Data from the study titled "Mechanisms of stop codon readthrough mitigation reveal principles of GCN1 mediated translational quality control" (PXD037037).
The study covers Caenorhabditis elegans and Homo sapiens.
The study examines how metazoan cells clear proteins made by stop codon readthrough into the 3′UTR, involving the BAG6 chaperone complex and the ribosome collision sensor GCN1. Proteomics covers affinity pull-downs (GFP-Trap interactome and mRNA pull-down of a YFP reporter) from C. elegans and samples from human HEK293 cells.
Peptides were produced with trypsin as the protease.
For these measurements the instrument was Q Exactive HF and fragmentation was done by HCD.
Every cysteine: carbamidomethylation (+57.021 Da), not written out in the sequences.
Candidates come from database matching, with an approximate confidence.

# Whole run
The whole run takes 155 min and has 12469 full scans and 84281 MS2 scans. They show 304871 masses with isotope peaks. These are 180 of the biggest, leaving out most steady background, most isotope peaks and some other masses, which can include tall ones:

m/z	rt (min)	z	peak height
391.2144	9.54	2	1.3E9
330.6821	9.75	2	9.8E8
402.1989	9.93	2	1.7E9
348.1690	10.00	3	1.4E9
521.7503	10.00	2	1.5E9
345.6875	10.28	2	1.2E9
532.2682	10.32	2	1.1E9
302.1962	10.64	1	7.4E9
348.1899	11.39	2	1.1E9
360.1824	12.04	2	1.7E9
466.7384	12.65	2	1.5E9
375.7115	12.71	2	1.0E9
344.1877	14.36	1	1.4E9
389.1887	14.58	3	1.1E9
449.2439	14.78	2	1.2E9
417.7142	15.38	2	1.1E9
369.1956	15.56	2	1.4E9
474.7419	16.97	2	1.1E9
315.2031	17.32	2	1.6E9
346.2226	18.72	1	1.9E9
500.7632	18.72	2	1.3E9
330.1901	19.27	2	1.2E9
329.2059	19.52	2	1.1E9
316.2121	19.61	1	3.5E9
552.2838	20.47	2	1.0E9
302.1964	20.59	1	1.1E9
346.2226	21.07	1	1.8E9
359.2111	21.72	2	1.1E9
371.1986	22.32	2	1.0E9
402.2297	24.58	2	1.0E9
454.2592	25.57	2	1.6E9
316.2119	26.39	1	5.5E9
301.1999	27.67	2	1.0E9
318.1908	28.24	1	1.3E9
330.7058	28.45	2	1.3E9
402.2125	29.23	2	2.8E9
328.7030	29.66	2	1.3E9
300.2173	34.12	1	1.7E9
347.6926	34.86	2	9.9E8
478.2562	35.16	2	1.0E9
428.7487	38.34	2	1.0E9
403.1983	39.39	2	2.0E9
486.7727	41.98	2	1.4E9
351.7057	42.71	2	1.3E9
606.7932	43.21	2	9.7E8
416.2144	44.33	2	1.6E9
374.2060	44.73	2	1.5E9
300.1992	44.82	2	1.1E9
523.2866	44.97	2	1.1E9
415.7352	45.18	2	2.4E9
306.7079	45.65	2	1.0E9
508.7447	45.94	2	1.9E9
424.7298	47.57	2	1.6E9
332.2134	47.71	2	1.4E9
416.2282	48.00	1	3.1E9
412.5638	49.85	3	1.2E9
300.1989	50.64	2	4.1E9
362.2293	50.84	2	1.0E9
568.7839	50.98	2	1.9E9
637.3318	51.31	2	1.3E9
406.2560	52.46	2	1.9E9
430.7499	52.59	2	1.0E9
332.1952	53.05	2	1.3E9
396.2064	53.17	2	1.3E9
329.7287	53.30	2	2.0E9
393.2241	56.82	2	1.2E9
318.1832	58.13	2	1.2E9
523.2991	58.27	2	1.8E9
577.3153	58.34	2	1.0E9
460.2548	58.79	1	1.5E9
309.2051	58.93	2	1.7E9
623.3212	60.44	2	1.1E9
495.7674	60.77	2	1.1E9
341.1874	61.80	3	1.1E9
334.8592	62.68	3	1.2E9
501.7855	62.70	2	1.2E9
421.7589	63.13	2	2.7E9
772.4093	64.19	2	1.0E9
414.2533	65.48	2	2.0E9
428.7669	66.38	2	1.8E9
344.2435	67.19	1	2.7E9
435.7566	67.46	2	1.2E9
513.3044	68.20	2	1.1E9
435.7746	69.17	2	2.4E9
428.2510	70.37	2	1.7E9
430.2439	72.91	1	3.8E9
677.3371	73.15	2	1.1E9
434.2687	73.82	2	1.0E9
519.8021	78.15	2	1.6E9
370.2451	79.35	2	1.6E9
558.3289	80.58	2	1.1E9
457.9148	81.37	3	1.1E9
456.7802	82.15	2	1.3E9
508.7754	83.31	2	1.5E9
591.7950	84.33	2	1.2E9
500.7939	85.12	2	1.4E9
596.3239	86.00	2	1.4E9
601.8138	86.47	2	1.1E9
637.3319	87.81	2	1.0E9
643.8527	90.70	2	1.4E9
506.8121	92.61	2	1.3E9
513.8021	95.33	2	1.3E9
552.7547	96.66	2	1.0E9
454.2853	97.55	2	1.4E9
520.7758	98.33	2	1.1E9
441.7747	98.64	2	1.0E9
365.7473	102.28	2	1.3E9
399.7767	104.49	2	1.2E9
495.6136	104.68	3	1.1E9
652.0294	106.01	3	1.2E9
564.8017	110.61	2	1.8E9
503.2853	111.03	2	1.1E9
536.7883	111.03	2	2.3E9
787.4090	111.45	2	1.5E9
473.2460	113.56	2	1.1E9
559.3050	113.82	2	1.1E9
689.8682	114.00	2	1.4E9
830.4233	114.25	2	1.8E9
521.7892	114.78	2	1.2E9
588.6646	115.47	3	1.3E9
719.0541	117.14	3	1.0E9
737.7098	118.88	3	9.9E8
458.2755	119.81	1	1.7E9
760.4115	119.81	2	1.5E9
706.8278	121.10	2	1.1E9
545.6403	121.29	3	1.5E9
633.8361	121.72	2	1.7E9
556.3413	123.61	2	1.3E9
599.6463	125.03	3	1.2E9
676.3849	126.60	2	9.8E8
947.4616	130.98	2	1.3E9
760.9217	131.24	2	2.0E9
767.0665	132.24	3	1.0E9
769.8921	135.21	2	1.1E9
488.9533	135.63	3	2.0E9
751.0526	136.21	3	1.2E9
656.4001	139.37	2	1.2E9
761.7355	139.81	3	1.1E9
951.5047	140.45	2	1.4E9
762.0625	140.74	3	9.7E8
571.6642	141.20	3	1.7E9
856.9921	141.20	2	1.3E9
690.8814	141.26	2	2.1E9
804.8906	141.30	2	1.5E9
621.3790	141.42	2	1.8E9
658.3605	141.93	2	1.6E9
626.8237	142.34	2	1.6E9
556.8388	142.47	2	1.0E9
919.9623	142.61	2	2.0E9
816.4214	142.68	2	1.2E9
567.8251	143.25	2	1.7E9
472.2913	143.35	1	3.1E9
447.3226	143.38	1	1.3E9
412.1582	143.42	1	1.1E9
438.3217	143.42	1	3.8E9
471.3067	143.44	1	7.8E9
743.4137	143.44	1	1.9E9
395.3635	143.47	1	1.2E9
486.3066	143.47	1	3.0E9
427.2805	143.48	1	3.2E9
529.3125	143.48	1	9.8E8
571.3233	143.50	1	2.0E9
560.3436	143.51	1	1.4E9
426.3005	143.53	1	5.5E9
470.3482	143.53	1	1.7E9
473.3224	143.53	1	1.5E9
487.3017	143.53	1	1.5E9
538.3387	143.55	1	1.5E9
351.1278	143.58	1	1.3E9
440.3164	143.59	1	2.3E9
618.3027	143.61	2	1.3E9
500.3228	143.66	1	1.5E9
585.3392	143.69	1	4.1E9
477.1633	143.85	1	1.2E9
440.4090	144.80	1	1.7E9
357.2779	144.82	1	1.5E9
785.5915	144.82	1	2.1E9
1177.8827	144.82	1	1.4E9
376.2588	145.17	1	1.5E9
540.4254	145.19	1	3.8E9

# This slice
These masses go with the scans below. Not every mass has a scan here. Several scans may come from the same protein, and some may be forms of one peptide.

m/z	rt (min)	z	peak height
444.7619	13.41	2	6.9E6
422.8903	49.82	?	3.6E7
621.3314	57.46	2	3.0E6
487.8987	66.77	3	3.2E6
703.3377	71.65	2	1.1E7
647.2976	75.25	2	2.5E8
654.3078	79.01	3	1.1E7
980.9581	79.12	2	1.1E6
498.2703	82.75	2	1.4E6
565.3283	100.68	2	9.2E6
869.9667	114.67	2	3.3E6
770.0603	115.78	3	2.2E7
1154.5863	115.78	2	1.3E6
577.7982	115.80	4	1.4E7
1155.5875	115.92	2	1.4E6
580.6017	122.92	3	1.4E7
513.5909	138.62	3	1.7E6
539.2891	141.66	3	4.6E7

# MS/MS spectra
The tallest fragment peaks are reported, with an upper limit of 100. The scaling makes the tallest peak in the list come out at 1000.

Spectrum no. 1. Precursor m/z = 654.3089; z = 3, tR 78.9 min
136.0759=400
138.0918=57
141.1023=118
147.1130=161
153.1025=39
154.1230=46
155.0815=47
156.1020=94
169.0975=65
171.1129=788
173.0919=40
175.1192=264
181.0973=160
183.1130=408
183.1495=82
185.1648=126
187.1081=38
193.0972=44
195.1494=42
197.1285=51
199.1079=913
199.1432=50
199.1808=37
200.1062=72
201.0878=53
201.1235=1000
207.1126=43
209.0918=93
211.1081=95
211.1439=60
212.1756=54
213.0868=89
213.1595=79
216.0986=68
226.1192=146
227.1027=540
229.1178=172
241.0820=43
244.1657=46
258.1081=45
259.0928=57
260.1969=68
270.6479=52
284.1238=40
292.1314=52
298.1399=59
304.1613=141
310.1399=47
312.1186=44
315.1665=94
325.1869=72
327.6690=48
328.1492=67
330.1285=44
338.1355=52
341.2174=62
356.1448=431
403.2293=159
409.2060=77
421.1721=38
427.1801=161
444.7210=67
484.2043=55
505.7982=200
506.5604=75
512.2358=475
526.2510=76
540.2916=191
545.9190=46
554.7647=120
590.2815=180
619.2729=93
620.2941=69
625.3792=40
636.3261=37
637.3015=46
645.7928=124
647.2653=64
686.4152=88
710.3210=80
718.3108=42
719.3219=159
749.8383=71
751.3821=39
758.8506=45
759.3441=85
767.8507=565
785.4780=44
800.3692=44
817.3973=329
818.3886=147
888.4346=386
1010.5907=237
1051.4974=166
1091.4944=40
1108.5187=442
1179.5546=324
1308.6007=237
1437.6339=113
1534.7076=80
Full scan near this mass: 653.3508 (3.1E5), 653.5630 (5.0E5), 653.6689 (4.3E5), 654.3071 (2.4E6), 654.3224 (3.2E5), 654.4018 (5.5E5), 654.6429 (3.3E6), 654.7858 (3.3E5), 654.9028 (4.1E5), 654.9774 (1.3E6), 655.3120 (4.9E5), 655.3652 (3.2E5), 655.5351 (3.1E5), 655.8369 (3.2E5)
Fragment assignments: 175.12 y1; 304.16 y2; 403.23 y3; 540.29 y4; 270.65 y4++; 327.67 y5++; 817.40 y6; 409.21 y6++; 888.43 y7; 444.72 y7++; 1051.50 y8; 526.25 y8++; 1108.52 y9; 554.76 y9++; 1179.55 y10; 590.28 y10++; 1308.60 y11; 1437.63 y12; 719.32 y12++; 1534.71 y13; 767.85 y13++; 545.92 y14+++; 229.12 b2; 636.33 y5-H2O; 637.30 y5-NH3; 800.37 y6-NH3; 1091.49 y9-NH3; 645.79 y11-H2O++; 710.32 y12-H2O++; 758.85 y13-H2O++; 759.34 y13-NH3++; 211.11 b2-H2O; 201.12 a2; 171.11 int. PT-CO; 173.09 int. EA-CO; 181.10 int. PT-H2O; 197.13 int. VP; 199.11 int. PT; 201.09 int. EA; 209.09 int. PE-H2O; 227.10 int. PE; 241.08 int. EE-H2O; 258.11 int. EAG; 259.09 int. EE; 292.13 int. AGY; 310.14 int. TPE-H2O; 312.12 int. EEA-H2O; 328.15 int. TPE; 330.13 int. EEA; 338.14 int. PEE-H2O; 356.14 int. PEE; 421.17 int. EAGY; 427.18 int. PEEA; 484.20 int. PEEAG; 647.27 int. PEEAGY; 136.08 immonium Y
Proposed peptide: EVPTPEEAGYAYNHVER
Assignment confidence: near certain, 99%

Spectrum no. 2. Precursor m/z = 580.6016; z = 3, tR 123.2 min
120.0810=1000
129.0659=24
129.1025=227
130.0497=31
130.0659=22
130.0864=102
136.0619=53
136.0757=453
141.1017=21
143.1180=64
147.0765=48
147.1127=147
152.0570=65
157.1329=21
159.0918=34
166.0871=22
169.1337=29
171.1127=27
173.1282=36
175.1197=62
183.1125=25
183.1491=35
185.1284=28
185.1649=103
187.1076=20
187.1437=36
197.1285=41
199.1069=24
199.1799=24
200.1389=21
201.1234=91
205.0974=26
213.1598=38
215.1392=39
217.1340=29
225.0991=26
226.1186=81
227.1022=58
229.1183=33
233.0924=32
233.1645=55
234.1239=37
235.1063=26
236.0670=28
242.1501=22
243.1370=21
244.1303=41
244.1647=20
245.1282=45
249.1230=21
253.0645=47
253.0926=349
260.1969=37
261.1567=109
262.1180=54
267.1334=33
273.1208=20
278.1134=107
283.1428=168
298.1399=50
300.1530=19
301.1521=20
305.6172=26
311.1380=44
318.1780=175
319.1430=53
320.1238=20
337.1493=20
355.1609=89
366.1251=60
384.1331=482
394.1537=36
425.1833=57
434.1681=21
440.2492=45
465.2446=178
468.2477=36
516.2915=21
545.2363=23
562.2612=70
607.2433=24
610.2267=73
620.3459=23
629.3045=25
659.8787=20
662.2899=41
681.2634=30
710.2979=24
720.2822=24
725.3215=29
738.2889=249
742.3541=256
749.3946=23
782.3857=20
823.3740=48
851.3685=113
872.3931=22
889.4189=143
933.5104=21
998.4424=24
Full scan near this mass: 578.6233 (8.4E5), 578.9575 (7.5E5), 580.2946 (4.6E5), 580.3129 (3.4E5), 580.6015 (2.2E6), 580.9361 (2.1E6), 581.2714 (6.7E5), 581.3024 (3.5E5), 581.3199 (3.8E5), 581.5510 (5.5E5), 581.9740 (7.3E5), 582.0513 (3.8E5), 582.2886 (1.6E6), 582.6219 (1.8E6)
Fragment assignments: -
Proposed peptide: no confident match

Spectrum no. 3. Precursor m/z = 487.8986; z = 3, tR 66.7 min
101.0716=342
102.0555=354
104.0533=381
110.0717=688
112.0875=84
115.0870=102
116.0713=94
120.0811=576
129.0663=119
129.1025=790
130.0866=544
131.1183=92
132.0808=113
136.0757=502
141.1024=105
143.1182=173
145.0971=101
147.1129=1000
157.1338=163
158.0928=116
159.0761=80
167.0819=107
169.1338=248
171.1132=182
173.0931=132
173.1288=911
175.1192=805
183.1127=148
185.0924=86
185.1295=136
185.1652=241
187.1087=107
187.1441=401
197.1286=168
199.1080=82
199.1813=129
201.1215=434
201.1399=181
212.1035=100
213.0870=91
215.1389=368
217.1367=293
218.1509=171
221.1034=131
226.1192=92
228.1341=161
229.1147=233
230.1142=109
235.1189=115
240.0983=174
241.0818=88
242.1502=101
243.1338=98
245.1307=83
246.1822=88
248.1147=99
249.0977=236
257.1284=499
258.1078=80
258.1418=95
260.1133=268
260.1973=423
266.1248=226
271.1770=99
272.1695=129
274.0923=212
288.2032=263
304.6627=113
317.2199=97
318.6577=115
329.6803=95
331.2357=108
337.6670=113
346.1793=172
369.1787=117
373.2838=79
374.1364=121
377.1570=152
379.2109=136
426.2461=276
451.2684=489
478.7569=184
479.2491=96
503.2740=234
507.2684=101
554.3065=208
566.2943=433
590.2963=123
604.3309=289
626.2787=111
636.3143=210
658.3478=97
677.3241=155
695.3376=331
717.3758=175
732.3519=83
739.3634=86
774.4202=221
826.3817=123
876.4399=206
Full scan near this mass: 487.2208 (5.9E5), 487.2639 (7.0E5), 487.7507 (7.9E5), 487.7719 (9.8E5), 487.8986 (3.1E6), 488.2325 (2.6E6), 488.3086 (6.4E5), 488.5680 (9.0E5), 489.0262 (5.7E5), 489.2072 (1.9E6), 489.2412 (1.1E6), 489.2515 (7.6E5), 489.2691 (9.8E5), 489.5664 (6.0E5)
Fragment assignments: 175.12 y1; 288.20 y2; 451.27 y3; 566.29 y4; 695.34 y5; 826.38 y6; 242.15 b2; 379.21 b3; 507.27 b4; 636.31 b5; 318.66 b5++; 158.09 y1-NH3; 271.18 y2-NH3; 677.32 y5-H2O; 245.13 b4-H2O++; 101.07 immonium Q; 102.06 immonium E; 104.05 immonium M; 110.07 immonium H; 112.09 immonium R-NH3; 136.08 immonium Y
Proposed peptide: LQHQEMEDYLR
Assignment confidence: near certain, 99%

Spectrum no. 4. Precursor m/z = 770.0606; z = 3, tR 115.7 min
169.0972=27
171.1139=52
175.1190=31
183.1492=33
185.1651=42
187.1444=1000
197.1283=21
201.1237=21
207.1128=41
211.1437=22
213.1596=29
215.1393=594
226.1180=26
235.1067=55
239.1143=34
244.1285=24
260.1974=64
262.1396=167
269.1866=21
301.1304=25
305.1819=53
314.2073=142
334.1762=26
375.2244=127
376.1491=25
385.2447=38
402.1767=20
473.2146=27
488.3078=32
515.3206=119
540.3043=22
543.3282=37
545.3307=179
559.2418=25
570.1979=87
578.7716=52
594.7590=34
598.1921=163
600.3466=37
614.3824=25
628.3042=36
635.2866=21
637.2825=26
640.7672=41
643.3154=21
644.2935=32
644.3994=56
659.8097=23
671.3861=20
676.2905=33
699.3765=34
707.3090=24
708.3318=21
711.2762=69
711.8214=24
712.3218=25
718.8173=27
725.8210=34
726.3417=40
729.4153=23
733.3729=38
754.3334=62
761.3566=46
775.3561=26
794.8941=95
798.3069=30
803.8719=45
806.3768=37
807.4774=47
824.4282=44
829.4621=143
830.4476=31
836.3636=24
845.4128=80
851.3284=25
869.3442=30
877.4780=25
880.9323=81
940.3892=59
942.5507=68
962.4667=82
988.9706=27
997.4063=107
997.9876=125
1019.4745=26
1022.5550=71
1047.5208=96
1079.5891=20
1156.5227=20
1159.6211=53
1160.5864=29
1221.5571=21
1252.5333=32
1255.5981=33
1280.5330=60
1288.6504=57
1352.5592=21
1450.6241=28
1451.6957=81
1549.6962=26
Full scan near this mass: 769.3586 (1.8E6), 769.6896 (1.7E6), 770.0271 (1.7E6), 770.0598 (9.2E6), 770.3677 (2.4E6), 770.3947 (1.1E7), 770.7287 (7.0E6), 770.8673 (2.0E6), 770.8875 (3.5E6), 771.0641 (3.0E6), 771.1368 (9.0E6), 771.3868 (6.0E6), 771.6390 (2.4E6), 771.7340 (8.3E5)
Fragment assignments: 262.14 y2; 375.22 y3; 488.31 y4; 545.33 y5; 644.40 y6; 1022.56 y9; 1159.62 y10; 1288.65 y11; 794.89 y13++; 845.41 y14++; 880.93 y15++; 962.47 y16++; 997.99 y17++; 1047.52 y18++; 215.14 b2; 314.21 b3; 385.24 b4; 244.13 y2-H2O; 988.97 y17-H2O++; 197.13 b2-H2O; 187.14 a2; 171.11 int. VA; 185.17 int. LV-CO; 207.11 int. AY-CO; 213.16 int. LV; 235.11 int. AY; 239.11 int. TH; 301.13 int. HY; 334.18 int. VAY; 402.18 int. THY; 473.21 int. YATH
Proposed peptide: TLVAYATHYEHSQYVGLLDK
Assignment confidence: near certain, 99%

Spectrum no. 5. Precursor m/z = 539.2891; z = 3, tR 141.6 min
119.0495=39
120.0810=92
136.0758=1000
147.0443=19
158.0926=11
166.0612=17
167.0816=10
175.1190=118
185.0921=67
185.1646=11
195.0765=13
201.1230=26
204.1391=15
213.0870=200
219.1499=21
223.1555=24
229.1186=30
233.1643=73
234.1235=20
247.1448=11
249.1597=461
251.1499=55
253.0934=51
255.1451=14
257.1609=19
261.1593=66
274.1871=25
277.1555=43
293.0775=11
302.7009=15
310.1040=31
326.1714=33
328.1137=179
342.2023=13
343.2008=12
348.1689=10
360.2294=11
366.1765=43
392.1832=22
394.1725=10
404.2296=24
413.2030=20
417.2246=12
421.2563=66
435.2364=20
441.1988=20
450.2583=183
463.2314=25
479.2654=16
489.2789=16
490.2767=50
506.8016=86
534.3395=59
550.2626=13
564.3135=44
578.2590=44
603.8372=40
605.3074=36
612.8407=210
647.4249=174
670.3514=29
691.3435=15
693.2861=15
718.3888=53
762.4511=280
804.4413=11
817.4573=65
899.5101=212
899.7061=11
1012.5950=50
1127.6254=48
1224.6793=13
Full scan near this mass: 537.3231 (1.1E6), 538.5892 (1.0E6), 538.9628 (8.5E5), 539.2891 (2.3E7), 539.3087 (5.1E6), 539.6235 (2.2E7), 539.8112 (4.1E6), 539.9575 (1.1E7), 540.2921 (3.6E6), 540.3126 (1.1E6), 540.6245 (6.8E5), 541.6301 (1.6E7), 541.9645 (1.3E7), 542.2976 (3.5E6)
Fragment assignments: 175.12 y1; 274.19 y2; 421.26 y3; 534.34 y4; 647.42 y5; 762.45 y6; 899.51 y7; 450.26 y7++; 1012.60 y8; 506.80 y8++; 1127.63 y9; 564.31 y9++; 1224.68 y10; 612.84 y10++; 670.35 y11++; 277.16 b2; 392.18 b3; 158.09 y1-NH3; 257.16 y2-NH3; 404.23 y3-NH3; 603.84 y10-H2O++; 718.39 y12-NH3++; 249.16 a2; 185.09 int. DP-CO; 201.12 int. ID-CO; 213.09 int. DP; 219.15 int. FV-CO; 223.16 int. LH-CO; 229.12 int. ID; 233.16 int. LF-CO; 247.14 int. FV; 251.15 int. LH; 253.09 int. HD; 261.16 int. LF; 326.17 int. IDP; 328.11 int. DPD; 342.20 int. DLL; 360.23 int. LFV; 366.18 int. DLH; 441.20 int. IDPD; 463.23 int. PDLH; 578.26 int. PDLHD; 691.34 int. PDLHDL; 120.08 immonium F; 136.08 immonium Y
Proposed peptide: YIDPDLHDLLFVR
Assignment confidence: near certain, 99%

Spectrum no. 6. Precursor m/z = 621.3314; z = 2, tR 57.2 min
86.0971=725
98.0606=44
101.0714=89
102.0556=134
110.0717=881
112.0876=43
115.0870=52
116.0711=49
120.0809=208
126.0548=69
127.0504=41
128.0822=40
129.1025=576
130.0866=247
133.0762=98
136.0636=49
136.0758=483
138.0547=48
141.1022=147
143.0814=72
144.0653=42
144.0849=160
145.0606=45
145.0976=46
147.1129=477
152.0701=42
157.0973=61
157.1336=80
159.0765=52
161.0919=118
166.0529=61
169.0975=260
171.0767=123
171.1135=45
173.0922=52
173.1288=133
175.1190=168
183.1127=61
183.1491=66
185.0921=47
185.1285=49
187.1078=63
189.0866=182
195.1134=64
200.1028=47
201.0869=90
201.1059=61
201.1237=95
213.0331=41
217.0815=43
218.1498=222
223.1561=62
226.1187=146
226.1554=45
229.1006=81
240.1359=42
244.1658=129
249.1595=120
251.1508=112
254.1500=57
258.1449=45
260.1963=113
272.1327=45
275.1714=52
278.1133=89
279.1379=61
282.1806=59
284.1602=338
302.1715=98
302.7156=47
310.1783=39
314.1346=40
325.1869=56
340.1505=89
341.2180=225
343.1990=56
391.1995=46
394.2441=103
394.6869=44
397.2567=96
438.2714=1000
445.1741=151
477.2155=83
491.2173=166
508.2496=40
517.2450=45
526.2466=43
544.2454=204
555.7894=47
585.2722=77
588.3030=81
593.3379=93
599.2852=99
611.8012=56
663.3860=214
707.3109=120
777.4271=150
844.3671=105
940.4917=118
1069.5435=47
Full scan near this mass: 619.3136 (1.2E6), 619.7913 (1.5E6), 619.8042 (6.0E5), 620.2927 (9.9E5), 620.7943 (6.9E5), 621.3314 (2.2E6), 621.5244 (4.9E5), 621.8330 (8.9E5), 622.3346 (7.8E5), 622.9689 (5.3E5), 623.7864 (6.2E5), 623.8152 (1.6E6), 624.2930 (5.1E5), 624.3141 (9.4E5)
Fragment assignments: 147.11 y1; 244.17 y2; 341.22 y3; 438.27 y4; 663.39 y6; 777.43 y7; 940.49 y8; 189.09 b2; 302.17 b3; 129.10 y1-H2O; 130.09 y1-NH3; 226.16 y2-H2O; 171.08 b2-H2O; 284.16 b3-H2O; 161.09 a2; 391.20 int. LYN; 86.10 immonium L/I; 101.07 immonium Q; 136.08 immonium Y
Proposed peptide: TSLYNPQPPPK
Assignment confidence: near certain, 99%

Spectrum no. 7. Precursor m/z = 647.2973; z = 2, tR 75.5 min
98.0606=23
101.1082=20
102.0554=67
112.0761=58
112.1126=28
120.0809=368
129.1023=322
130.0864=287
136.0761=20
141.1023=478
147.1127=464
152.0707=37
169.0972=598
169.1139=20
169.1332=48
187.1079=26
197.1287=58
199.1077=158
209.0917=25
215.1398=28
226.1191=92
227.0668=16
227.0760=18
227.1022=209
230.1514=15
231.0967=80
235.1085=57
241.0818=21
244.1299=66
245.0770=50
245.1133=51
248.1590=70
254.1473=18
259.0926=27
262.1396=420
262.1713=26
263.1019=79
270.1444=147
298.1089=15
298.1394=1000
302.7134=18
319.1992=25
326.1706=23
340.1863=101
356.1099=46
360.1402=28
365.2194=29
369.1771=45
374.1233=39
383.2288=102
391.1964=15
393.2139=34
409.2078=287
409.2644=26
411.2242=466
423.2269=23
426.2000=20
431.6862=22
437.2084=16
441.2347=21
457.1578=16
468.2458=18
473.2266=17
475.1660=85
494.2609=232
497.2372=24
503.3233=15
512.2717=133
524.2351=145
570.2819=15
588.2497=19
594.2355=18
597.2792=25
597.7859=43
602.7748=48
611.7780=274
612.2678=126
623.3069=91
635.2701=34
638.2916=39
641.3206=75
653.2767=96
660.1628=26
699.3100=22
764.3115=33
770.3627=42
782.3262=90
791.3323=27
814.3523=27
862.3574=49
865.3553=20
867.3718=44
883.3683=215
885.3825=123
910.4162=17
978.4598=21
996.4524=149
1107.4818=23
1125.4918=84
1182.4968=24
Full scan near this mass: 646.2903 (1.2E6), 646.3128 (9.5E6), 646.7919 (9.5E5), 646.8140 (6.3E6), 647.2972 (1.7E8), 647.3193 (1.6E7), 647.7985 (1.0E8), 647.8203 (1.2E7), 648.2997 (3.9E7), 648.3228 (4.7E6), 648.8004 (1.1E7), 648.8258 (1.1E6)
Fragment assignments: -
Proposed peptide: not identified

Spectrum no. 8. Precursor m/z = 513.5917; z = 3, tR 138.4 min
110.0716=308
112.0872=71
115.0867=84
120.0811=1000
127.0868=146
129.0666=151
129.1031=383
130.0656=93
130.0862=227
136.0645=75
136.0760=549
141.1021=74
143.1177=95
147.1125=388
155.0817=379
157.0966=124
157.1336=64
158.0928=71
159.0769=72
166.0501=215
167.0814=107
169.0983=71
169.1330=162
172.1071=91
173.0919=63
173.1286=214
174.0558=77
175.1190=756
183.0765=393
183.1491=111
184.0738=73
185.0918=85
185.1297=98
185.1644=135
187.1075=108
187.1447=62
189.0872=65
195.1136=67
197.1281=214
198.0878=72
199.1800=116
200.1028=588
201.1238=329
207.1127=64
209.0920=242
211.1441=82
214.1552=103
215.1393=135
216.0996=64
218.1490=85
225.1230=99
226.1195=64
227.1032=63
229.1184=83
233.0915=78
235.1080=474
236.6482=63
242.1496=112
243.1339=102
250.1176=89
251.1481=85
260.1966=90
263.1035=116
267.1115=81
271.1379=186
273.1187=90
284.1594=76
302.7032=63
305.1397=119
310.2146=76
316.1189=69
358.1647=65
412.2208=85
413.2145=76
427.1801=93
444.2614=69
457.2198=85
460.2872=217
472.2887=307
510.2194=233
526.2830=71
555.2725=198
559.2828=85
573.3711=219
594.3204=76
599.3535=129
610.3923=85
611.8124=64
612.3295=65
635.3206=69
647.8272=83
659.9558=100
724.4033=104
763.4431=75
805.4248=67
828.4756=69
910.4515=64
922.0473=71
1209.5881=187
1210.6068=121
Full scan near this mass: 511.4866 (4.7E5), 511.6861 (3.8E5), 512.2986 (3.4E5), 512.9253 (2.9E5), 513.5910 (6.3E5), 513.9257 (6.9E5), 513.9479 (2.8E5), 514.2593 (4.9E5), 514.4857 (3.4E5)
Fragment assignments: -
Proposed peptide: unidentified

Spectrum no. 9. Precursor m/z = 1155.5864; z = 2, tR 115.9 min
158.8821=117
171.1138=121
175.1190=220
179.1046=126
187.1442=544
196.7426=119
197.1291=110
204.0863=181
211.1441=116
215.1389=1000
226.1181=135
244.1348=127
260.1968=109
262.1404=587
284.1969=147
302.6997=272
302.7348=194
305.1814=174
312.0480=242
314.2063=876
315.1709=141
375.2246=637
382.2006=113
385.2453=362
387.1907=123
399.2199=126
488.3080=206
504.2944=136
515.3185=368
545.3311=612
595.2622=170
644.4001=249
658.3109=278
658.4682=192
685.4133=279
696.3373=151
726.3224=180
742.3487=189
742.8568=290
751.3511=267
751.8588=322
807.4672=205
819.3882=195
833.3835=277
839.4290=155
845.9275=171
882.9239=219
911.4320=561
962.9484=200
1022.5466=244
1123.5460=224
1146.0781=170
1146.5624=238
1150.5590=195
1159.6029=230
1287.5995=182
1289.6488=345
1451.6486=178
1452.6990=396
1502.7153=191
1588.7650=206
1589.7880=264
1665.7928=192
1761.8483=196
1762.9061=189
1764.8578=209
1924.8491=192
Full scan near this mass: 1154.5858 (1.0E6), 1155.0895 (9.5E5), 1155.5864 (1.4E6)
Fragment assignments: 262.14 y2; 375.22 y3; 488.31 y4; 545.33 y5; 644.40 y6; 807.47 y7; 1289.65 y11; 1452.70 y12; 1589.79 y13; 1761.85 y15; 962.95 y16++; 215.14 b2; 314.21 b3; 385.25 b4; 1502.72 b13; 751.86 b13++; 833.38 b14++; 1764.86 b15; 882.92 b15++; 911.43 b16++; 197.13 b2-H2O; 839.43 b8-H2O; 742.86 b13-H2O++; 187.14 a2; 1146.08 parent-H2O++; 1146.56 parent-NH3++; 171.11 int. VA; 284.20 int. LVA
Proposed peptide: TLVAYATHYEHSQ[+0.9840]YVGLLDK selected as M+1
Assignment confidence: very likely, 90%

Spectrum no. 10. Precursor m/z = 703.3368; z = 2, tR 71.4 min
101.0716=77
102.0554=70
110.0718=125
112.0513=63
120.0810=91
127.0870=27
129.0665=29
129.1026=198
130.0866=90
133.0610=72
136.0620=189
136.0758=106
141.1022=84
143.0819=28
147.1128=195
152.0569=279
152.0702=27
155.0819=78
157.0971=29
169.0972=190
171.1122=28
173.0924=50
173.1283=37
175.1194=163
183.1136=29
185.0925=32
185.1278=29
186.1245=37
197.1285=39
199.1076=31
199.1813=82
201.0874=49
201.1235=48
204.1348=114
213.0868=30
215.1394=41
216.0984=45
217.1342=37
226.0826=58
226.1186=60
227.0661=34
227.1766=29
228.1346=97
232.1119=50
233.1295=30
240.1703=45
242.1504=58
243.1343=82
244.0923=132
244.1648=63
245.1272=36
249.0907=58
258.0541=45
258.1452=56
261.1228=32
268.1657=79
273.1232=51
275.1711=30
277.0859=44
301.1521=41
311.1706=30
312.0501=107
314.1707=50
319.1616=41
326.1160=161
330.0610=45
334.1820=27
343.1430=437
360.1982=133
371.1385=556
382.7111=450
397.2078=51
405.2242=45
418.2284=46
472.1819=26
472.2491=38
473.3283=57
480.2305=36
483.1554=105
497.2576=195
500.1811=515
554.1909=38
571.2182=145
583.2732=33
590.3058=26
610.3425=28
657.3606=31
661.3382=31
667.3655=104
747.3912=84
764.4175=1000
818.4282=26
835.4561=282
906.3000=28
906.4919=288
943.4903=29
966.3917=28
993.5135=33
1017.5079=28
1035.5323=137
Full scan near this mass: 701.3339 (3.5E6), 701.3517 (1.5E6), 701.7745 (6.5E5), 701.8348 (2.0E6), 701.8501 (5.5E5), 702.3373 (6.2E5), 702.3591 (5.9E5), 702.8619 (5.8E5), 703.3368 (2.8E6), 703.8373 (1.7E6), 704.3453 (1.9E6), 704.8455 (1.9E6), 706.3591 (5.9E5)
Fragment assignments: -
Proposed peptide: unidentified

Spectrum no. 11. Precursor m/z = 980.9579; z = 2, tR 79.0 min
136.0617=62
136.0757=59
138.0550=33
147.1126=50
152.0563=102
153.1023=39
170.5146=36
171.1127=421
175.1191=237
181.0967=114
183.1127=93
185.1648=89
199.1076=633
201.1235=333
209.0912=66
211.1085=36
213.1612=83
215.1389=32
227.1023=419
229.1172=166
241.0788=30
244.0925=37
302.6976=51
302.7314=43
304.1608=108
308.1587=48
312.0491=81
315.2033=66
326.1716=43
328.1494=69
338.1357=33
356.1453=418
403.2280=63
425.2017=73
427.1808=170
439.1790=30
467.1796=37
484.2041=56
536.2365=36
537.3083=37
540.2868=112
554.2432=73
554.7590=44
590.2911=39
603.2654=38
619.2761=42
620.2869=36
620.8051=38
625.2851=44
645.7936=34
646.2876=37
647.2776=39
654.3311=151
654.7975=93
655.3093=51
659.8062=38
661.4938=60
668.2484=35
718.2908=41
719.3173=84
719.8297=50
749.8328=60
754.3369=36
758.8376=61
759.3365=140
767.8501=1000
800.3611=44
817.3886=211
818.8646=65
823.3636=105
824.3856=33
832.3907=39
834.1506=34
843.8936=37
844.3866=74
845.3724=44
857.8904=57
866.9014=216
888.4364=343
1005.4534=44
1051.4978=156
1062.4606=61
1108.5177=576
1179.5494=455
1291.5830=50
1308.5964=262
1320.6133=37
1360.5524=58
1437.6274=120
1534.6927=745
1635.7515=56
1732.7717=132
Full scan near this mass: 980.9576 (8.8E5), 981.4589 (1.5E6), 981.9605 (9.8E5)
The same neutral mass as scan 1, at another charge and at about the same time. Recurring here: that scan's y9++, y10, y10++, y11, y12, y12++, y13 and y13++.
Fragment assignments: 175.12 y1; 304.16 y2; 403.23 y3; 540.29 y4; 654.33 y5; 817.39 y6; 888.44 y7; 1051.50 y8; 1108.52 y9; 554.76 y9++; 1179.55 y10; 590.29 y10++; 1308.60 y11; 654.80 y11++; 1437.63 y12; 719.32 y12++; 1534.69 y13; 767.85 y13++; 1635.75 y14; 1732.77 y15; 866.90 y15++; 229.12 b2; 326.17 b3; 800.36 y6-NH3; 1291.58 y11-NH3; 645.79 y11-H2O++; 646.29 y11-NH3++; 758.84 y13-H2O++; 759.34 y13-NH3++; 857.89 y15-H2O++; 211.11 b2-H2O; 308.16 b3-H2O; 201.12 a2; 171.11 int. PT-CO; 181.10 int. PT-H2O; 199.11 int. PT; 209.09 int. PE-H2O; 227.10 int. PE; 328.15 int. TPE; 338.14 int. PEE-H2O; 356.15 int. PEE; 425.20 int. PTPE; 427.18 int. PEEA; 484.20 int. PEEAG; 554.24 int. PTPEE; 625.29 int. PTPEEA; 136.08 immonium Y
Proposed peptide: EVPTPEEAGYAYNHVER
Assignment confidence: near certain, 99%

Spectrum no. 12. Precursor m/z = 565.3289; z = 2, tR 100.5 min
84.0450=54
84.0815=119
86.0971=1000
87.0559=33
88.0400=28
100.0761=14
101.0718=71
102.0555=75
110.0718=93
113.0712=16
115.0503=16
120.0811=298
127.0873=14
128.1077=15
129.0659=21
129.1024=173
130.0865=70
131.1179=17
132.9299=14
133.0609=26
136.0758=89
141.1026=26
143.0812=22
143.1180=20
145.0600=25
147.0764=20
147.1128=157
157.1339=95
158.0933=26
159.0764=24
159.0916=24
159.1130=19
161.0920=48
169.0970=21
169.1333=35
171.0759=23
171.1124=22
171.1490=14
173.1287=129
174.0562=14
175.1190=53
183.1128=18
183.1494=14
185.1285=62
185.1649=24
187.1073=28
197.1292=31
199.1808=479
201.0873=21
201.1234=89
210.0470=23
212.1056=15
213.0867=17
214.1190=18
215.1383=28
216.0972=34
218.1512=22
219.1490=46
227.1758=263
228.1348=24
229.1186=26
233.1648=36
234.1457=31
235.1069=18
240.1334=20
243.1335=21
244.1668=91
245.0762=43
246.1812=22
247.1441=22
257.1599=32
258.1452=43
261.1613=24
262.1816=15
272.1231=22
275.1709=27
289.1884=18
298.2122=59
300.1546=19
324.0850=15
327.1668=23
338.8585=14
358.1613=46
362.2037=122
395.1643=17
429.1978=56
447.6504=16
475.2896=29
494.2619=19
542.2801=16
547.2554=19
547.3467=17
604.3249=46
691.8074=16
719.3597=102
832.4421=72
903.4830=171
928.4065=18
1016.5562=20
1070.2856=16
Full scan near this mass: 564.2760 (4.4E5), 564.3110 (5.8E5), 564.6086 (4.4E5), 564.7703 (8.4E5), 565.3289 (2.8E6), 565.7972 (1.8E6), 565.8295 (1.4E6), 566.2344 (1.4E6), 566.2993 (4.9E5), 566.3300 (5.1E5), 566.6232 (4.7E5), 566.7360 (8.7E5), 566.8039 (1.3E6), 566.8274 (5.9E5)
Fragment assignments: 147.11 y1; 275.17 y2; 362.20 y3; 475.29 y4; 604.32 y5; 719.36 y6; 832.44 y7; 903.48 y8; 1016.56 y9; 227.18 b2; 298.21 b3; 129.10 y1-H2O; 130.09 y1-NH3; 257.16 y2-H2O; 258.15 y2-NH3; 199.18 a2; 157.13 int. LA-CO; 173.13 int. LS-CO; 183.11 int. LS-H2O; 185.13 int. LA; 201.12 int. LS; 215.14 int. EL-CO; 216.10 int. SQ; 229.12 int. ID; 243.13 int. EL; 245.08 int. DE; 300.15 int. AID; 358.16 int. IDE; 429.20 int. AIDE; 84.05 immonium E-H2O; 84.08 immonium K-NH3; 86.10 immonium L/I; 88.04 immonium D; 101.07 immonium Q; 102.06 immonium E
Proposed peptide: ILAIDELSQK
Assignment confidence: near certain, 99%

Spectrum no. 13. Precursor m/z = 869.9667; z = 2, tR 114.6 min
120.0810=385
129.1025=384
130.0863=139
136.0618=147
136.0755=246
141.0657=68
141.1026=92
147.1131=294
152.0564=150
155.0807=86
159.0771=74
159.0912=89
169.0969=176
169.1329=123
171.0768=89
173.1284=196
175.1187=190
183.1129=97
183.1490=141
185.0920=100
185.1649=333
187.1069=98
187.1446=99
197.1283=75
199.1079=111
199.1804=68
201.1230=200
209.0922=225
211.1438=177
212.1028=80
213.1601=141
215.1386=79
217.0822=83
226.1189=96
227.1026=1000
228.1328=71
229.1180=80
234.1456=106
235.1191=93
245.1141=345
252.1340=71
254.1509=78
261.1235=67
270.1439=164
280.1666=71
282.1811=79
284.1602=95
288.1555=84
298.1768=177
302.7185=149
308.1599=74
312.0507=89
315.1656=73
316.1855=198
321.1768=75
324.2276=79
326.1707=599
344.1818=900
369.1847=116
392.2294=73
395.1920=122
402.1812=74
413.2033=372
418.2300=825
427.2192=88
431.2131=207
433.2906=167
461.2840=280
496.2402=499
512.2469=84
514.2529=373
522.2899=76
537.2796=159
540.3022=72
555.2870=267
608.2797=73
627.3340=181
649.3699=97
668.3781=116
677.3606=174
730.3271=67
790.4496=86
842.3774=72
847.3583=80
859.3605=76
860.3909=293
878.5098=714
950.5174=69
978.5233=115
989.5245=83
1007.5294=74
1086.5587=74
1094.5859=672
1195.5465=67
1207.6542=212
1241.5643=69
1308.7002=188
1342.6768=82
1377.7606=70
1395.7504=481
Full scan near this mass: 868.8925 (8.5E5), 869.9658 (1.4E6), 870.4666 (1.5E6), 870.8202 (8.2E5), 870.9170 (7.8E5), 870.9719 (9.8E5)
Fragment assignments: 147.11 y1; 234.15 y2; 321.18 y3; 418.23 y4; 555.29 y5; 668.38 y6; 878.51 y8; 1094.59 y10; 1395.75 y13; 245.11 b2; 344.18 b3; 431.21 b4; 129.10 y1-H2O; 130.09 y1-NH3; 537.28 y5-H2O; 227.10 b2-H2O; 326.17 b3-H2O; 413.20 b4-H2O; 514.25 b5-H2O; 627.33 b6-H2O; 316.19 a3; 169.10 int. VS-H2O; 173.13 int. TV-CO; 183.11 int. TV-H2O; 183.15 int. PI-CO; 185.09 int. PS; 187.11 int. VS; 187.14 int. TI-CO; 197.13 int. TI-H2O; 201.12 int. TV; 211.14 int. PI; 215.14 int. TI; 217.08 int. SE; 235.12 int. HP; 270.14 int. TVS-H2O; 288.16 int. TVS; 324.23 int. PIL; 427.22 int. ISEP; 461.28 int. PILH
Proposed peptide: [+42.0106]-TTVSTISEPILHPSSK
Assignment confidence: near certain, 99%

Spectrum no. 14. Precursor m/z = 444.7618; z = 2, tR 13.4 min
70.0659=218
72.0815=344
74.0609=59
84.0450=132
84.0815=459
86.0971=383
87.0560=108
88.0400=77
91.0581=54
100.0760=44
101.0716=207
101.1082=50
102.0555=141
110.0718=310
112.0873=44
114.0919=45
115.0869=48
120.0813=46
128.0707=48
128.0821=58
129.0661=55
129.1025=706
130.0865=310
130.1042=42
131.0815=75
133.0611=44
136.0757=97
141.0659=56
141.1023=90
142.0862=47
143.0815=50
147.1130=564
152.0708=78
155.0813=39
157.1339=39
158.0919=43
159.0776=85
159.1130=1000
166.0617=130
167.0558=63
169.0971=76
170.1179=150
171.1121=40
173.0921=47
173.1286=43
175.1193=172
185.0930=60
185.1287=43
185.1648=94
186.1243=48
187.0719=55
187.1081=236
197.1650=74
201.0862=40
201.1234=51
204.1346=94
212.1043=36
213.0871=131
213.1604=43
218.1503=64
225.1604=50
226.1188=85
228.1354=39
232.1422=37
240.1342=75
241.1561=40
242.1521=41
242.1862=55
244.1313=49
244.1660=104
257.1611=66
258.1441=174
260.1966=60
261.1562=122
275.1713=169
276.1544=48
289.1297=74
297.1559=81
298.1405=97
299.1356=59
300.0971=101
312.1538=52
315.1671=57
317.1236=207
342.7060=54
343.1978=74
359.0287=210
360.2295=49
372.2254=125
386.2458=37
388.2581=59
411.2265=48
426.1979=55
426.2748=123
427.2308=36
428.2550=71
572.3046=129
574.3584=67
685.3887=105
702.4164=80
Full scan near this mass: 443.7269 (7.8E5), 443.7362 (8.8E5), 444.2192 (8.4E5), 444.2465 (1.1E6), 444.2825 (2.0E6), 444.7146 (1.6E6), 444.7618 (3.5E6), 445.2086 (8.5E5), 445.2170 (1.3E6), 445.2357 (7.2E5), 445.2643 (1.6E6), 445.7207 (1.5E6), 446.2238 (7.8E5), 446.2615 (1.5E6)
Fragment assignments: 147.11 y1; 204.13 y2; 574.36 y5; 702.42 y6; 187.11 b2; 315.17 b3; 572.30 b5; 685.39 b6; 343.20 b6++; 129.10 y1-H2O; 130.09 y1-NH3; 186.12 y2-H2O; 428.26 y4-H2O; 342.71 y6-H2O++; 169.10 b2-H2O; 297.16 b3-H2O; 298.14 b3-NH3; 159.11 a2; 72.08 immonium V; 84.05 immonium E-H2O; 84.08 immonium K-NH3; 86.10 immonium L/I; 101.07 immonium Q; 101.11 immonium K; 102.06 immonium E; 130.10 y1-H2O M+1
Proposed peptide: VSQKELGK
Assignment confidence: very likely, 85%
Next best: something unlisted [long shot, 15%]

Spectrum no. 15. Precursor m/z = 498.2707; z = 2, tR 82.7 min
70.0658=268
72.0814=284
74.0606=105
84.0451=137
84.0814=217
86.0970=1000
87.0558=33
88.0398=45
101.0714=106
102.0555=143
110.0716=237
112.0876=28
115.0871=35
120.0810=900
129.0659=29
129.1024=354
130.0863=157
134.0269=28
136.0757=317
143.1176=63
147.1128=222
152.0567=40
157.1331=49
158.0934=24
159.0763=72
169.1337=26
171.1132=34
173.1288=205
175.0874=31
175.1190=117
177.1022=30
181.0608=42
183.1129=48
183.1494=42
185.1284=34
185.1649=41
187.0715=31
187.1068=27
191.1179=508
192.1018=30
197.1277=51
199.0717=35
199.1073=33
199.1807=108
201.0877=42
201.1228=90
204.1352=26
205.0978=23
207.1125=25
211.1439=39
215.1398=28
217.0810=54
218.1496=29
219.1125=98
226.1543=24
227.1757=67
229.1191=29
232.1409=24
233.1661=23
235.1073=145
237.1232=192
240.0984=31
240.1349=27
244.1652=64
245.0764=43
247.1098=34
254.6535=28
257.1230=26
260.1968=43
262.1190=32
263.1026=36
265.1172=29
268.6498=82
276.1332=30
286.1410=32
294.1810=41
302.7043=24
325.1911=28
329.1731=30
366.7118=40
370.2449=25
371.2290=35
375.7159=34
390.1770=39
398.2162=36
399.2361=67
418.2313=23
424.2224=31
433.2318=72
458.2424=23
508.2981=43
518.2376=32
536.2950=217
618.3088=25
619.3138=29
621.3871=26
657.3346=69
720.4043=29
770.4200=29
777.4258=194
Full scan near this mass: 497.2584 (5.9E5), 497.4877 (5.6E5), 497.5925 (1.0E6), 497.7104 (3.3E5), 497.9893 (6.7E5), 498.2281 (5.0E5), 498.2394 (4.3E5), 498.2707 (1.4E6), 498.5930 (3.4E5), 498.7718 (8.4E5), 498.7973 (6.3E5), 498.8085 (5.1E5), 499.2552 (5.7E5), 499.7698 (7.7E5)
Fragment assignments: 147.11 y1; 260.20 y2; 720.40 y6; 777.43 y7; 219.11 b2; 276.13 b3; 129.10 y1-H2O; 130.09 y1-NH3; 370.24 y3-H2O; 371.23 y3-NH3; 191.12 a2; 262.12 int. FGG; 390.18 int. GGFQ; 84.05 immonium Q-NH3; 84.08 immonium K-NH3; 86.10 immonium L/I; 101.07 immonium Q; 120.08 immonium F
Proposed peptide: AFGGFQQLK
Assignment confidence: very likely, 90%

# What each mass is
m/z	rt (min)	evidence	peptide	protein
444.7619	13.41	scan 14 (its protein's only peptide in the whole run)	VSQKELGK	Major facilitator superfamily (MFS) profile domain-containing protein (A0A0M9JJ95) (rests on one peptide)
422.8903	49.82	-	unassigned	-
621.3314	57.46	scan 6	TSLYNPQPPPK	bli-1
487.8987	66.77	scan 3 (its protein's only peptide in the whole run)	LQHQEMEDYLR	Cytochrome c oxidase assembly protein COX14 (A2V8C7) (rests on one peptide)
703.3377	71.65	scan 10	unassigned	-
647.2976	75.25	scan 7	unassigned	-
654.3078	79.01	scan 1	EVPTPEEAGYAYNHVER	mrps-18b
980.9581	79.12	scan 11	EVPTPEEAGYAYNHVER	mrps-18b
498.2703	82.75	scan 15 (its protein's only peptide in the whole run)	AFGGFQQLK	Fatty-acid and retinol-binding protein 1 (Q20226) (rests on one peptide)
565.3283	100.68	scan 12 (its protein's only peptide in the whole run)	ILAIDELSQK	Domain of unknown function WSN domain-containing protein (U4PFG4) (rests on one peptide)
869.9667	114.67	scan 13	[+42.0106]-TTVSTISEPILHPSSK	vha-7
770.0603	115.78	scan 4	TLVAYATHYEHSQYVGLLDK	cri-3
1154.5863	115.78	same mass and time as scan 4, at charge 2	TLVAYATHYEHSQYVGLLDK	cri-3
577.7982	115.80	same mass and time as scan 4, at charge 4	TLVAYATHYEHSQYVGLLDK	cri-3
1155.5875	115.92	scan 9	TLVAYATHYEHSQ[+0.9840]YVGLLDK selected as M+1	cri-3
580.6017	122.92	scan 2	unassigned	-
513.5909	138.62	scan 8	unassigned	-
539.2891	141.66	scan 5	YIDPDLHDLLFVR	cri-3

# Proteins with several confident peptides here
- Scans 4, 5 and 9: 2 peptides of Conserved regulator of innate immunity protein 3 (cri-3, Q21018). These scans cover residues 184-196 and 210-229 of its 236 residues.